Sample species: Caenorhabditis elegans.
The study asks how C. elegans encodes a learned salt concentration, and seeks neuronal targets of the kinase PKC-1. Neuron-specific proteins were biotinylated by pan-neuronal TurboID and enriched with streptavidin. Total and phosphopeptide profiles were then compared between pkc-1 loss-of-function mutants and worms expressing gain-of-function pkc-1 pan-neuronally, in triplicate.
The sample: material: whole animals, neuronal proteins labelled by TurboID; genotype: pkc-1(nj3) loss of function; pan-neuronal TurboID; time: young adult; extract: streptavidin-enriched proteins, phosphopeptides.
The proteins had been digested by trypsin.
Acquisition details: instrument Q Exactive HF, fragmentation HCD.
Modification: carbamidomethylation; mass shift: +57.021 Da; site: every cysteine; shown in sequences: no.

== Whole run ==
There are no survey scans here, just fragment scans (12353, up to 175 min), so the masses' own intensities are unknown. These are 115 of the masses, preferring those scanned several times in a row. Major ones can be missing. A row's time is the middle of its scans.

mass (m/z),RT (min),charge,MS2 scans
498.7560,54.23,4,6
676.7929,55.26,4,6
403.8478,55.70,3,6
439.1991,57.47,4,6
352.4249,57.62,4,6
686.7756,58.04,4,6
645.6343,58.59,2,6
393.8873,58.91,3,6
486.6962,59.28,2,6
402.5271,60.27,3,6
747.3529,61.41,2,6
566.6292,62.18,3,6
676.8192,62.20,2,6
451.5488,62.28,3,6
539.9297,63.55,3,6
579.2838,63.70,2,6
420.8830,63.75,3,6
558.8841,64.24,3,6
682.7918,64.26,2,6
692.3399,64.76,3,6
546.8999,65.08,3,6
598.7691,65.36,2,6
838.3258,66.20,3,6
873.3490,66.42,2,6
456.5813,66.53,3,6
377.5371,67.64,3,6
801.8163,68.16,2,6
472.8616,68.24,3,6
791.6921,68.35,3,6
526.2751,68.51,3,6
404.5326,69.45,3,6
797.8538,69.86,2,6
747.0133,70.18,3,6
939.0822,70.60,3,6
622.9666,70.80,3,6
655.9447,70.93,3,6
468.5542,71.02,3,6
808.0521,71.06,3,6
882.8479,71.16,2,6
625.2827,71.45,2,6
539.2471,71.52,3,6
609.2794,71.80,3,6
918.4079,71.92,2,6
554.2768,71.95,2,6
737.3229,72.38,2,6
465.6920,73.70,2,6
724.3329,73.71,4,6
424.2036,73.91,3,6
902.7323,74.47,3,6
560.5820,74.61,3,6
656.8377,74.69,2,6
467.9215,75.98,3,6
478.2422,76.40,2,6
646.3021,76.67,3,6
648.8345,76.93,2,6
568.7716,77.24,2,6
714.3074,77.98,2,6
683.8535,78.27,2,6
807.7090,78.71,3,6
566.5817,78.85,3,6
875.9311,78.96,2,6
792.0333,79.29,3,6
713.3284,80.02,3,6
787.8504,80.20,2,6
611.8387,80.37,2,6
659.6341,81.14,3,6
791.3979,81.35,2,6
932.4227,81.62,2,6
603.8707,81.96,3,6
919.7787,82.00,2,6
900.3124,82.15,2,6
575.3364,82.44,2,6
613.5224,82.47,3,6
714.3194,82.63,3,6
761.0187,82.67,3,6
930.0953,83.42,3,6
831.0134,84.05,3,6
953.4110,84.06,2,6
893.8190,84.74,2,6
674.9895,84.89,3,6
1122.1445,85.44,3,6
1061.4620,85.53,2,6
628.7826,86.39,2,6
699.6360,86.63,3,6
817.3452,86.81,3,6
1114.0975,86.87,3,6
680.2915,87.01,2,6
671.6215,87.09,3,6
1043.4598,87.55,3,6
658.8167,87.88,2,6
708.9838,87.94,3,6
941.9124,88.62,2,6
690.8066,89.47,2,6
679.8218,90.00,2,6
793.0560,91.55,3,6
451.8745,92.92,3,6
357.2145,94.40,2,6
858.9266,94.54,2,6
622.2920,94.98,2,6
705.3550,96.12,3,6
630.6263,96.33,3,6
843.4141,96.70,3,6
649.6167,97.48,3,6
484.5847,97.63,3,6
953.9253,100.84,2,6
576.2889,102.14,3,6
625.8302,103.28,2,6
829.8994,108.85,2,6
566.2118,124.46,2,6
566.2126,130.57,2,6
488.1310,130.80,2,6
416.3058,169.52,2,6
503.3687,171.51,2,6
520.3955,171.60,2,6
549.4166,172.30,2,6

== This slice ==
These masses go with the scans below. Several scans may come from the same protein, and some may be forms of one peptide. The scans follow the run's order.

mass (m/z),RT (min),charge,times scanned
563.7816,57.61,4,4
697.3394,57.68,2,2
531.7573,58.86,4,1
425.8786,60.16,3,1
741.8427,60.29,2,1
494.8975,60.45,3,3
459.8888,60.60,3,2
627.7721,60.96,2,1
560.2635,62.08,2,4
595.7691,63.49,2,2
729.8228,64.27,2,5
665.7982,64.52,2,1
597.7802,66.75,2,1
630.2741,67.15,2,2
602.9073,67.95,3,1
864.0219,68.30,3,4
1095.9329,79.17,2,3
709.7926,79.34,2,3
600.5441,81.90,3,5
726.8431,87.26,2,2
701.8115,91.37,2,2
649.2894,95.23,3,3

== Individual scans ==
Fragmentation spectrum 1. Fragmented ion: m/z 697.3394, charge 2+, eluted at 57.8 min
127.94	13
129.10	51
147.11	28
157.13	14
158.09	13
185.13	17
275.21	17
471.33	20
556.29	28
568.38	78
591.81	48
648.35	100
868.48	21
Interpretation: IAS(+79.97)SSGNEPPVKK 45%; else IASSS(+79.97)GNEPPVKK 30%; else IASS(+79.97)SGNEPPVKK 20%
Labelled peaks, assuming the first:
| m/z | ion |
|---|---|
| 129.10 | y1-H2O |
| 147.11 | y1 |
| 157.13 | a2 |
| 185.13 | b2 |
| 275.21 | y2 |
| 471.33 | y4 |
| 556.29 | y11-H3PO4^2+ |
| 568.38 | y5 |
| 591.81 | y12-H3PO4^2+ |
| 648.35 | precursor-H3PO4^2+ |
| 868.48 | y8 |

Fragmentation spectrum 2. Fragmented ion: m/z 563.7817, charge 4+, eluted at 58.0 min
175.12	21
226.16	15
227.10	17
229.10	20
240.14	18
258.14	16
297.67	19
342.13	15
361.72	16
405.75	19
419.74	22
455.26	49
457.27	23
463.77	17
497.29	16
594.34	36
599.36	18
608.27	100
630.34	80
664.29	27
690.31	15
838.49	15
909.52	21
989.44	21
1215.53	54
Interpretation: KEAKPAAAAAQPEDDEPKEEK 90%
Labelled peaks:
| m/z | ion |
|---|---|
| 226.16 | internal KP |
| 227.10 | internal PE |
| 240.14 | b2-H2O |
| 258.14 | b2 |
| 342.13 | internal PED |
| 419.74 | b9^2+ |
| 455.26 | b10^2+ |
| 457.27 | b4 |
| 608.27 | y10^2+ |
| 630.34 | y5 |
| 838.49 | b9 |
| 909.52 | b10 |
| 989.44 | y8 |
| 1215.53 | y10 |

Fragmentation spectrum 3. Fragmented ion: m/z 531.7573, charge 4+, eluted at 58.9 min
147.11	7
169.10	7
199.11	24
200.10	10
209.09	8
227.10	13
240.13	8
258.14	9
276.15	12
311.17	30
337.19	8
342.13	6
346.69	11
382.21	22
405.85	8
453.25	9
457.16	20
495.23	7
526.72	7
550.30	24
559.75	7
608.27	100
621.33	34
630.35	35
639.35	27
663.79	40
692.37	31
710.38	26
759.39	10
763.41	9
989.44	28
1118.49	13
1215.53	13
Relative to scan 2, the neutral mass is about 128.10 Da lighter. Shared peaks include scan 2's y5, y8, y10 and y10^2+. Shifted by that mass: that scan's b9 to 710.38 (b8 here).
Interpretation: EAKPAAAAAQPEDDEPKEEK 90%
Labelled peaks:
| m/z | ion |
|---|---|
| 147.11 | y1 |
| 169.10 | internal PA |
| 199.11 | internal PE-CO |
| 200.10 | internal AQ |
| 209.09 | internal PE-H2O |
| 227.10 | internal PE |
| 240.13 | b5-H2O^2+ |
| 258.14 | y2-H2O |
| 276.15 | y2 |
| 311.17 | b3-H2O |
| 346.69 | b8-H2O^2+ |
| 382.21 | b9-H2O^2+ |
| 405.85 | y10^3+ |
| 453.25 | internal PAAAAA |
| 457.16 | internal PEDD |
| 495.23 | y8^2+ |
| 550.30 | b6-H2O |
| 559.75 | y9^2+ |
| 608.27 | y10^2+ |
| 621.33 | b7-H2O |
| 630.35 | y5 |
| 639.35 | b7 |
| 663.79 | y11-NH3^2+ |
| 692.37 | b8-H2O |
| 710.38 | b8 |
| 759.39 | y6 |
| 763.41 | b9-H2O |
| 989.44 | y8 |
| 1118.49 | y9 |
| 1215.53 | y10 |

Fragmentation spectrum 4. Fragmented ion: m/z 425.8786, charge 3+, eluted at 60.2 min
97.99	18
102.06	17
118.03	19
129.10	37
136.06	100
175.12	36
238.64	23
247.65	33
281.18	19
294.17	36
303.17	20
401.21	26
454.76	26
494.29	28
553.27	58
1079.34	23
Interpretation: RHVTIST(+79.97)PER 55%; else RHVTIS(+79.97)TPER 25%
Labelled peaks, assuming the first:
| m/z | ion |
|---|---|
| 102.06 | immonium E |
| 175.12 | y1 |
| 238.64 | b4-H2O^2+ |
| 247.65 | b4^2+ |
| 294.17 | b2 |
| 401.21 | y3 |
| 494.29 | b4 |

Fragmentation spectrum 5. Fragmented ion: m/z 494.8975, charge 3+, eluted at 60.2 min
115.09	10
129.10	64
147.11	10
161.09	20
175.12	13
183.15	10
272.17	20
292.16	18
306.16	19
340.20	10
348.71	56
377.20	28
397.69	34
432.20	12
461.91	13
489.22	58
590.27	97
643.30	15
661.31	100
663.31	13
Interpretation: TSKQS(+79.97)PLATGCPR 80%; else TS(+79.97)KQSPLATGCPR 10%; else T(+79.97)SKQSPLATGCPR 10%
Labelled peaks, assuming the first:
| m/z | ion |
|---|---|
| 161.09 | a2 |
| 175.12 | y1 |
| 272.17 | y2 |
| 306.16 | b6-H3PO4^2+ |
| 432.20 | y3 |
| 489.22 | y4 |
| 590.27 | y5 |
| 643.30 | y6-H2O |
| 661.31 | y6 |

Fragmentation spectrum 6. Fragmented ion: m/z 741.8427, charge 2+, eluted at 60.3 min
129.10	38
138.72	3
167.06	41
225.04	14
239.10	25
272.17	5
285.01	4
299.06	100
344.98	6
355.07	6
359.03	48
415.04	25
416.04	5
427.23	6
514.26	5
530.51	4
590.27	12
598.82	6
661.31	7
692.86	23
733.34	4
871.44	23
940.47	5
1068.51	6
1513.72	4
Interpretation: TSKQS(+79.97)PLATGCPR 98%
Labelled peaks:
| m/z | ion |
|---|---|
| 272.17 | y2 |
| 427.23 | b4-H2O |
| 514.26 | b5-H3PO4 |
| 590.27 | y5 |
| 598.82 | y11-H3PO4^2+ |
| 661.31 | y6 |
| 692.86 | precursor-H3PO4^2+ |
| 733.34 | precursor-NH3^2+ |
| 871.44 | y8 |
| 940.47 | y9-H3PO4 |
| 1068.51 | y10-H3PO4 |

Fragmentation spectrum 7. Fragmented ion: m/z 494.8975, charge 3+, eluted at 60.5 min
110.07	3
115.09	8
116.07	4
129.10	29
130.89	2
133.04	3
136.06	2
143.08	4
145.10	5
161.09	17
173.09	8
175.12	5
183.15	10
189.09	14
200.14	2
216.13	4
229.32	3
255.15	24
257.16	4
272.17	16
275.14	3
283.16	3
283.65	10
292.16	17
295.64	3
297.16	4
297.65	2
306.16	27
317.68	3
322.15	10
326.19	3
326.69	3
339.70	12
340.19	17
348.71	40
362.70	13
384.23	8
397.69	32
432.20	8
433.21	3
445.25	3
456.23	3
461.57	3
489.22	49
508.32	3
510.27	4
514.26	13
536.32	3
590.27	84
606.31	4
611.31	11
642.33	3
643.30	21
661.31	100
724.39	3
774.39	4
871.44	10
The same neutral mass as scan 6, in a different charge state and at about the same time. Recurring here: that scan's y2, y5, y6 and y8.
Interpretation: TSKQS(+79.97)PLATGCPR 99%
Labelled peaks:
| m/z | ion |
|---|---|
| 133.04 | immonium C(cam) |
| 145.10 | internal AT-CO |
| 161.09 | a2 |
| 173.09 | internal AT |
| 175.12 | y1 |
| 189.09 | b2 |
| 216.13 | internal SK |
| 255.15 | y2-NH3 |
| 257.16 | internal KQ |
| 272.17 | y2 |
| 295.64 | y5^2+ |
| 306.16 | b6-H3PO4^2+ |
| 322.15 | y6-H2O^2+ |
| 362.70 | b7-H3PO4^2+ |
| 432.20 | y3 |
| 489.22 | y4 |
| 514.26 | b5-H3PO4 |
| 590.27 | y5 |
| 611.31 | b6-H3PO4 |
| 642.33 | y12-H3PO4^2+ |
| 643.30 | y6-H2O |
| 661.31 | y6 |
| 724.39 | b7-H3PO4 |
| 774.39 | y7 |
| 871.44 | y8 |

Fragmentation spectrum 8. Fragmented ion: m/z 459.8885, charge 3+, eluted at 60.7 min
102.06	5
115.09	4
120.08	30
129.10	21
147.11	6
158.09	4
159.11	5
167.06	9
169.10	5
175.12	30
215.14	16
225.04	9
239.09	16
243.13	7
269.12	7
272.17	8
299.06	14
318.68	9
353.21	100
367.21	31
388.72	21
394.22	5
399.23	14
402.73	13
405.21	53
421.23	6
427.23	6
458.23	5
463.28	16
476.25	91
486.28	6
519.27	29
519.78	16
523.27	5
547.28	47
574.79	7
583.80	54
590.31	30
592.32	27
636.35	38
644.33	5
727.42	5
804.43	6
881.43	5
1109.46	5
Interpretation: LERPAS(+79.97)PAATER 99%
Labelled peaks:
| m/z | ion |
|---|---|
| 102.06 | immonium E |
| 158.09 | y1-NH3 |
| 169.10 | internal PA |
| 175.12 | y1 |
| 215.14 | a2 |
| 243.13 | b2 |
| 318.68 | b6-H3PO4^2+ |
| 367.21 | b7-H3PO4^2+ |
| 399.23 | b3 |
| 402.73 | b8-H3PO4^2+ |
| 405.21 | y3 |
| 427.23 | precursor-H3PO4^3+ |
| 458.23 | y4-H2O |
| 476.25 | y4 |
| 519.27 | y10-H3PO4^2+ |
| 547.28 | y5 |
| 583.80 | y11-H3PO4^2+ |
| 636.35 | b6-H3PO4 |
| 644.33 | y6 |
| 804.43 | b8-H3PO4 |

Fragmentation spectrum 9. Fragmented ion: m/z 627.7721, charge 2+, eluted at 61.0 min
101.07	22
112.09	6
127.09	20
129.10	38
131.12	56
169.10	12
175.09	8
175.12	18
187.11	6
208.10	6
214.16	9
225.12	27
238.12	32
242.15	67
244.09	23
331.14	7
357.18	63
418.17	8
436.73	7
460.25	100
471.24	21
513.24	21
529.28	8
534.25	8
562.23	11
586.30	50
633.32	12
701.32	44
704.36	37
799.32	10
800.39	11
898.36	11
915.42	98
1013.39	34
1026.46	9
Interpretation: IQDVDGS(+79.97)PSTR 99%
Labelled peaks:
| m/z | ion |
|---|---|
| 101.07 | immonium Q |
| 112.09 | immonium R-NH3 |
| 175.12 | y1 |
| 214.16 | a2 |
| 225.12 | b2-NH3 |
| 242.15 | b2 |
| 244.09 | internal QD |
| 357.18 | b3 |
| 460.25 | y4 |
| 562.23 | y10-H2O^2+ |
| 586.30 | y6-H3PO4 |
| 701.32 | y7-H3PO4 |
| 800.39 | y8-H3PO4 |
| 898.36 | y8 |
| 915.42 | y9-H3PO4 |
| 1013.39 | y9 |

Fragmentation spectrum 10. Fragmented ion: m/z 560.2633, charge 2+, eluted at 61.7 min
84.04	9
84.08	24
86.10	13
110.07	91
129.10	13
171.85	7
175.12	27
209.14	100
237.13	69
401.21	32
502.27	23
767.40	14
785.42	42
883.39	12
Interpretation: HVTIST(+79.97)PER 40%; else HVTIS(+79.97)TPER 25%; else HVT(+79.97)ISTPER 20%
Labelled peaks, assuming the first:
| m/z | ion |
|---|---|
| 84.04 | immonium E-H2O |
| 86.10 | immonium L/I |
| 110.07 | immonium H |
| 175.12 | y1 |
| 209.14 | a2 |
| 237.13 | b2 |
| 401.21 | y3 |
| 785.42 | y7-H3PO4 |
| 883.39 | y7 |

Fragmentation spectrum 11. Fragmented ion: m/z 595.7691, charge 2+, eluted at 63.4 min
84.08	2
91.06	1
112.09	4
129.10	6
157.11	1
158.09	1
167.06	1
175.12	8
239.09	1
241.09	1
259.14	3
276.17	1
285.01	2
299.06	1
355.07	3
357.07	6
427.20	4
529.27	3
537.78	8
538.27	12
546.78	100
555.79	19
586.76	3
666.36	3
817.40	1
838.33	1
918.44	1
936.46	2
Interpretation: RSNS(+79.97)FSGVTR 55%; else RS(+79.97)NSFSGVTR 35%
Labelled peaks, assuming the first:
| m/z | ion |
|---|---|
| 112.09 | immonium R-NH3 |
| 157.11 | y1-H2O |
| 158.09 | y1-NH3 |
| 175.12 | y1 |
| 259.14 | y2-NH3 |
| 276.17 | y2 |
| 427.20 | b4-H3PO4 |
| 546.78 | precursor-H3PO4^2+ |
| 586.76 | precursor-H2O^2+ |
| 666.36 | y6 |
| 817.40 | b8-H3PO4 |
| 918.44 | b9-H3PO4 |
| 936.46 | y9-H3PO4 |

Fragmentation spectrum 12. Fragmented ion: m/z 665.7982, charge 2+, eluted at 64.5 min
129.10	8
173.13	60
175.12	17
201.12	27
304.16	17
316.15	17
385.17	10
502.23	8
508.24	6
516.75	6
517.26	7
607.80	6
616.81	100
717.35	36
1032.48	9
Interpretation: SLDSISKS(+79.97)EER 90%; else SLDSIS(+79.97)KSEER 10%
Labelled peaks, assuming the first:
| m/z | ion |
|---|---|
| 173.13 | a2 |
| 175.12 | y1 |
| 201.12 | b2 |
| 304.16 | y2 |
| 316.15 | b3 |
| 385.17 | b4-H2O |
| 502.23 | y4-H3PO4 |
| 516.75 | y9-H3PO4^2+ |
| 517.26 | y9-H3PO4^2+ M+1 |
| 616.81 | precursor-H3PO4^2+ |
| 717.35 | y6-H3PO4 |
| 1032.48 | y9-H3PO4 |

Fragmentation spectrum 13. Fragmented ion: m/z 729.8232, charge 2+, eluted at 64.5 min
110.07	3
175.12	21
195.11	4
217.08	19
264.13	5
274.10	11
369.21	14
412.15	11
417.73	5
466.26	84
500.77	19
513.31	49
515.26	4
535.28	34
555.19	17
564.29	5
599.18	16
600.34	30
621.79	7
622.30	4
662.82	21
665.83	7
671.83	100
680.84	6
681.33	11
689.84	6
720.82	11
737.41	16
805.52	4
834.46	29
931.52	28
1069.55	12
Interpretation: TDGSS(+79.97)PPHSPQLR 98%
Labelled peaks:
| m/z | ion |
|---|---|
| 110.07 | immonium H |
| 175.12 | y1 |
| 195.11 | internal PP |
| 217.08 | b2 |
| 274.10 | b3 |
| 369.21 | y6^2+ |
| 417.73 | y7^2+ |
| 466.26 | y8^2+ |
| 500.77 | y9-H3PO4^2+ |
| 513.31 | y4 |
| 600.34 | y5 |
| 621.79 | y11^2+ |
| 680.84 | precursor-H3PO4^2+ |
| 720.82 | precursor-H2O^2+ |
| 737.41 | y6 |
| 834.46 | y7 |
| 931.52 | y8 |

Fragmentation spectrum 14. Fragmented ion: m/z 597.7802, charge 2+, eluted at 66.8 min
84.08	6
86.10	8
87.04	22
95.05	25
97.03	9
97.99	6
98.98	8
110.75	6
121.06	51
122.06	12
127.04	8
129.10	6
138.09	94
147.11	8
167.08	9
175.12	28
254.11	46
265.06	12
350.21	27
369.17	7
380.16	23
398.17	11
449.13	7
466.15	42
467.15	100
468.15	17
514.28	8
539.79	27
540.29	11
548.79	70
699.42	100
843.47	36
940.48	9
Interpretation: S(+79.97)PSGSPGGTIVR 90%
Labelled peaks:
| m/z | ion |
|---|---|
| 86.10 | immonium L/I |
| 167.08 | b2-H3PO4 |
| 175.12 | y1 |
| 254.11 | b3-H3PO4 |
| 265.06 | b2 |
| 350.21 | y7^2+ |
| 398.17 | b5-H3PO4 |
| 514.28 | y11^2+ |
| 548.79 | precursor-H3PO4^2+ |
| 699.42 | y7 |
| 843.47 | y9 |

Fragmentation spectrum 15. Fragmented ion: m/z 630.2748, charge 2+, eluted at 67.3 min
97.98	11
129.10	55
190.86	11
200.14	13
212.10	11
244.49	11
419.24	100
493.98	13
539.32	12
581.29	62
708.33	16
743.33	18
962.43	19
Interpretation: KAS(+79.97)NASSDPFR 80%
Labelled peaks:
| m/z | ion |
|---|---|
| 200.14 | b2 |
| 419.24 | y3 |
| 581.29 | precursor-H3PO4^2+ |
| 708.33 | y6 |
| 743.33 | b8-H3PO4 |
| 962.43 | y9-H3PO4 |

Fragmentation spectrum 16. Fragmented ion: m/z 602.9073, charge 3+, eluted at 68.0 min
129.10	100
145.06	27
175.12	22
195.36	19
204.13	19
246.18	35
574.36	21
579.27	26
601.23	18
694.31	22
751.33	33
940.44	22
Interpretation: SGGSKIS(+79.97)DDEGDSMDVK 45%; else SGGS(+79.97)KISDDEGDSMDVK 40%; else S(+79.97)GGSKISDDEGDSMDVK 5%
Labelled peaks, assuming the first:
| m/z | ion |
|---|---|
| 129.10 | y1-H2O |
| 145.06 | b2 |
| 246.18 | y2 |
| 694.31 | y6 |
| 751.33 | y7 |

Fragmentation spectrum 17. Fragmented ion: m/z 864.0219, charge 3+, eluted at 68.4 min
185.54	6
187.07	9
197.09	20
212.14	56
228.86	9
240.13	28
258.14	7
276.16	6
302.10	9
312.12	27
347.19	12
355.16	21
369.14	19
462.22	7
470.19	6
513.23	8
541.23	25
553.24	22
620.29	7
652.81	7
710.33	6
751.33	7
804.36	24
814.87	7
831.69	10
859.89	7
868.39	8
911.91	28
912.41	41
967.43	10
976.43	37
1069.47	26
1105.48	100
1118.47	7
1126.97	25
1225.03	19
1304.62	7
Interpretation: AS(+79.97)VDGEESQSTDAKPQEMSADAEK 99%
Labelled peaks:
| m/z | ion |
|---|---|
| 187.07 | internal GE |
| 240.13 | b3-H3PO4 |
| 258.14 | y2-H2O |
| 276.16 | y2 |
| 302.10 | internal DGE |
| 347.19 | y3 |
| 355.16 | b4-H3PO4 |
| 462.22 | y4 |
| 541.23 | b6-H3PO4 |
| 553.24 | y10^2+ |
| 620.29 | y6 |
| 652.81 | y12^2+ |
| 710.33 | y13^2+ |
| 751.33 | y7 |
| 804.36 | y15^2+ |
| 859.89 | y16-NH3^2+ |
| 868.39 | y16^2+ |
| 911.91 | y17^2+ |
| 912.41 | y17^2+ M+1 |
| 967.43 | y18-H2O^2+ |
| 976.43 | y18^2+ |
| 1069.47 | y20^2+ |
| 1105.48 | y10 |
| 1118.47 | y21-NH3^2+ |
| 1126.97 | y21^2+ |
| 1304.62 | y12 |

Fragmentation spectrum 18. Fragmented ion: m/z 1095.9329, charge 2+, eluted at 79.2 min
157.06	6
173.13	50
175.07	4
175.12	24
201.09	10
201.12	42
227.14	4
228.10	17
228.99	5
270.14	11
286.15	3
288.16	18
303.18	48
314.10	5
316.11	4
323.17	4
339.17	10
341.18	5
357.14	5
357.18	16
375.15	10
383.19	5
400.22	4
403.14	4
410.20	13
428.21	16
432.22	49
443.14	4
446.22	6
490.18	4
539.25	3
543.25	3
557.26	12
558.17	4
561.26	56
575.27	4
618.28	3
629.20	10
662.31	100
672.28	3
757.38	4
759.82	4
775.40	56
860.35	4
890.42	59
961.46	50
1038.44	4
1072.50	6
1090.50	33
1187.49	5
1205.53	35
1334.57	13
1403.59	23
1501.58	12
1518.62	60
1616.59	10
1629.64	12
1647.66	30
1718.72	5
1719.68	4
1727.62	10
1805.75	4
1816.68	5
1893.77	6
Interpretation: SLSSAEDS(+79.97)EDEADLTEEQR 99%
Labelled peaks:
| m/z | ion |
|---|---|
| 157.06 | internal SS-H2O |
| 173.13 | a2 |
| 175.07 | internal SS |
| 175.12 | y1 |
| 201.09 | internal AE |
| 201.12 | b2 |
| 270.14 | b3-H2O |
| 286.15 | y2-NH3 |
| 288.16 | b3 |
| 303.18 | y2 |
| 316.11 | internal AED |
| 357.18 | b4-H2O |
| 375.15 | internal SSAE |
| 403.14 | internal SAED |
| 428.21 | b5-H2O |
| 432.22 | y3 |
| 446.22 | b5 |
| 543.25 | y4-H2O |
| 557.26 | b6-H2O |
| 561.26 | y4 |
| 575.27 | b6 |
| 662.31 | y5 |
| 672.28 | b7-H2O |
| 757.38 | y6-H2O |
| 759.82 | y13-H3PO4^2+ |
| 775.40 | y6 |
| 890.42 | y7 |
| 961.46 | y8 |
| 1072.50 | y9-H2O |
| 1090.50 | y9 |
| 1205.53 | y10 |
| 1334.57 | y11 |
| 1403.59 | y12-H3PO4 |
| 1501.58 | y12 |
| 1518.62 | y13-H3PO4 |
| 1616.59 | y13 |
| 1647.66 | y14-H3PO4 |
| 1727.62 | y14-H2O |
| 1805.75 | y16-H3PO4 |
| 1816.68 | y15 |

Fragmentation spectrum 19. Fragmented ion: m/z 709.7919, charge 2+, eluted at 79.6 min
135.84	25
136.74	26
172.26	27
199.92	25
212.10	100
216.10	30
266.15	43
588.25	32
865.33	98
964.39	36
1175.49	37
Interpretation: NEPNVSY(+79.97)ICSR 85%
Labelled peaks:
| m/z | ion |
|---|---|
| 212.10 | internal PN |
| 216.10 | a2 |
| 588.25 | y9^2+ |
| 865.33 | y6 |
| 964.39 | y7 |
| 1175.49 | y9 |

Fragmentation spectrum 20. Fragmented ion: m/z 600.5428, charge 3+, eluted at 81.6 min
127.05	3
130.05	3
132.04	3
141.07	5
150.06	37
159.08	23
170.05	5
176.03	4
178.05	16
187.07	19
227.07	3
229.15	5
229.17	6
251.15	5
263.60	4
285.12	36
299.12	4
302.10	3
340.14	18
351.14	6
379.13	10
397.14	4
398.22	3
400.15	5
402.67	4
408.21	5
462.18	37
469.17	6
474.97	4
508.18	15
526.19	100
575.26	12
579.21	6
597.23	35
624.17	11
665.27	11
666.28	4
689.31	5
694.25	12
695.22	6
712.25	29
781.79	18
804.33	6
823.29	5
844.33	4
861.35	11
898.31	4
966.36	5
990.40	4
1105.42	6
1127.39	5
Interpretation: none found

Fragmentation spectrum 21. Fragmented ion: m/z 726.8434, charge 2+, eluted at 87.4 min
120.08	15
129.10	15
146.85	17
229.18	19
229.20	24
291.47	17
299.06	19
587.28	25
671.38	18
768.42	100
Interpretation: LS(+79.97)GEFAPPPVSSGK 60%
Labelled peaks:
| m/z | ion |
|---|---|
| 120.08 | immonium F |
| 129.10 | y1-H2O |
| 587.28 | b6-H3PO4 |
| 671.38 | y7 |
| 768.42 | y8 |

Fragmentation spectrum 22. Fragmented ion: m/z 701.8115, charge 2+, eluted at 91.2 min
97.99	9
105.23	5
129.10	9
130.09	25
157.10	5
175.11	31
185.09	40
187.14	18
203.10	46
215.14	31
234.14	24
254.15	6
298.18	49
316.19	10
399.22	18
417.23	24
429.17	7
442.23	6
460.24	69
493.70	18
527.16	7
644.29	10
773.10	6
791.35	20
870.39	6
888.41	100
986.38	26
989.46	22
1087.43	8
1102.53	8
Interpretation: TTLTPFS(+79.97)DPESK 99%
Labelled peaks:
| m/z | ion |
|---|---|
| 129.10 | y1-H2O |
| 130.09 | y1-NH3 |
| 175.11 | a2 |
| 185.09 | b2-H2O |
| 187.14 | internal TL-CO |
| 203.10 | b2 |
| 215.14 | internal TL |
| 234.14 | y2 |
| 298.18 | b3-H2O |
| 316.19 | b3 |
| 399.22 | b4-H2O |
| 417.23 | b4 |
| 442.23 | y4-H2O |
| 460.24 | y4 |
| 493.70 | y8^2+ |
| 527.16 | internal PFS(+79.97)D |
| 644.29 | y6-H3PO4 |
| 791.35 | y7-H3PO4 |
| 888.41 | y8-H3PO4 |
| 986.38 | y8 |
| 989.46 | y9-H3PO4 |
| 1087.43 | y9 |
| 1102.53 | y10-H3PO4 |

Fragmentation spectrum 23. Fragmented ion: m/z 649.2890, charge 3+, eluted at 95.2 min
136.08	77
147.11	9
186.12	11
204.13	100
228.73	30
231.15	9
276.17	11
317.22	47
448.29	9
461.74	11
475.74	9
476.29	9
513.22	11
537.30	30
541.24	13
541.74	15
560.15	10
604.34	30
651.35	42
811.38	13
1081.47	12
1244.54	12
Interpretation: KFSIQYGS(+79.97)GSCNGYLGK 95%
Labelled peaks:
| m/z | ion |
|---|---|
| 136.08 | immonium Y |
| 147.11 | y1 |
| 186.12 | y2-H2O |
| 204.13 | y2 |
| 276.17 | b2 |
| 317.22 | y3 |
| 448.29 | a4 |
| 475.74 | b9-H3PO4^2+ |
| 476.29 | b4 |
| 537.30 | y5 |
| 541.24 | y11-H3PO4^2+ |
| 541.74 | y11-H3PO4^2+ M+1 |
| 604.34 | b5 |
| 651.35 | y6 |
| 811.38 | y7 |
| 1081.47 | y11-H3PO4 |
| 1244.54 | y12-H3PO4 |

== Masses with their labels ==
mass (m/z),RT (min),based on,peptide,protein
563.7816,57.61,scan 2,KEAKPAAAAAQPEDDEPKEEK,eef-1G
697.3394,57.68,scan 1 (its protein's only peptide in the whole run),IAS(+79.97)SSGNEPPVKK (site uncertain),dao-5 (rests on one peptide)
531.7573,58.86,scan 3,EAKPAAAAAQPEDDEPKEEK,eef-1G
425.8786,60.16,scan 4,RHVTIST(+79.97)PER (uncertain),"SCP domain-containing protein (B6EU60), if the peptide is right"
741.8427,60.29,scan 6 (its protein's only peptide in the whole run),TSKQS(+79.97)PLATGCPR,glb-6 (rests on one peptide)
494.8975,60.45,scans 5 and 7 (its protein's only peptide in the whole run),TSKQS(+79.97)PLATGCPR,glb-6 (rests on one peptide)
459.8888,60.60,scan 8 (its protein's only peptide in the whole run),LERPAS(+79.97)PAATER,ints-13 (rests on one peptide)
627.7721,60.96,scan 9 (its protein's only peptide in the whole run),IQDVDGS(+79.97)PSTR,cdk-14 (rests on one peptide)
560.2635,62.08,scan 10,HVTIST(+79.97)PER (site uncertain),SCP domain-containing protein (B6EU60)
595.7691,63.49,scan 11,RSNS(+79.97)FSGVTR (site uncertain),C18B2.3
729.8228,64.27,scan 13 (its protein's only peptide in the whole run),TDGSS(+79.97)PPHSPQLR,pacs-1 (rests on one peptide)
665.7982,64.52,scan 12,SLDSISKS(+79.97)EER (site uncertain),tex-2
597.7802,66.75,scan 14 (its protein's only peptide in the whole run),S(+79.97)PSGSPGGTIVR,gck-1 (rests on one peptide)
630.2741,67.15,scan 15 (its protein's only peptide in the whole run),KAS(+79.97)NASSDPFR (uncertain),"dab-1, if the peptide is right (rests on one peptide)"
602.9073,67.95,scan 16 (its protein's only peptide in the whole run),SGGSKIS(+79.97)DDEGDSMDVK (site uncertain),evl-14 (rests on one peptide)
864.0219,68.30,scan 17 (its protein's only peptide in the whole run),AS(+79.97)VDGEESQSTDAKPQEMSADAEK,cey-2 (rests on one peptide)
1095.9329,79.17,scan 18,SLSSAEDS(+79.97)EDEADLTEEQR,szy-2
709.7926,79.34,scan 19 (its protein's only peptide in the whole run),NEPNVSY(+79.97)ICSR,gsk-3 (rests on one peptide)
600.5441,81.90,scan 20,unknown,-
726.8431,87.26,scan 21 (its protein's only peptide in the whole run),LS(+79.97)GEFAPPPVSSGK (uncertain),"pqn-20, if the peptide is right (rests on one peptide)"
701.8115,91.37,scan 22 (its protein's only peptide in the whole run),TTLTPFS(+79.97)DPESK,spk-1 (or a close relative) (rests on one peptide)
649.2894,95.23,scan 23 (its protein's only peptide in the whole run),KFSIQYGS(+79.97)GSCNGYLGK,asp-1 (rests on one peptide)

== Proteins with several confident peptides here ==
- Scans 2 and 3: 2 peptides of Probable elongation factor 1-gamma (eef-1G, P54412). These scans cover residues 218-238 of its 398 residues.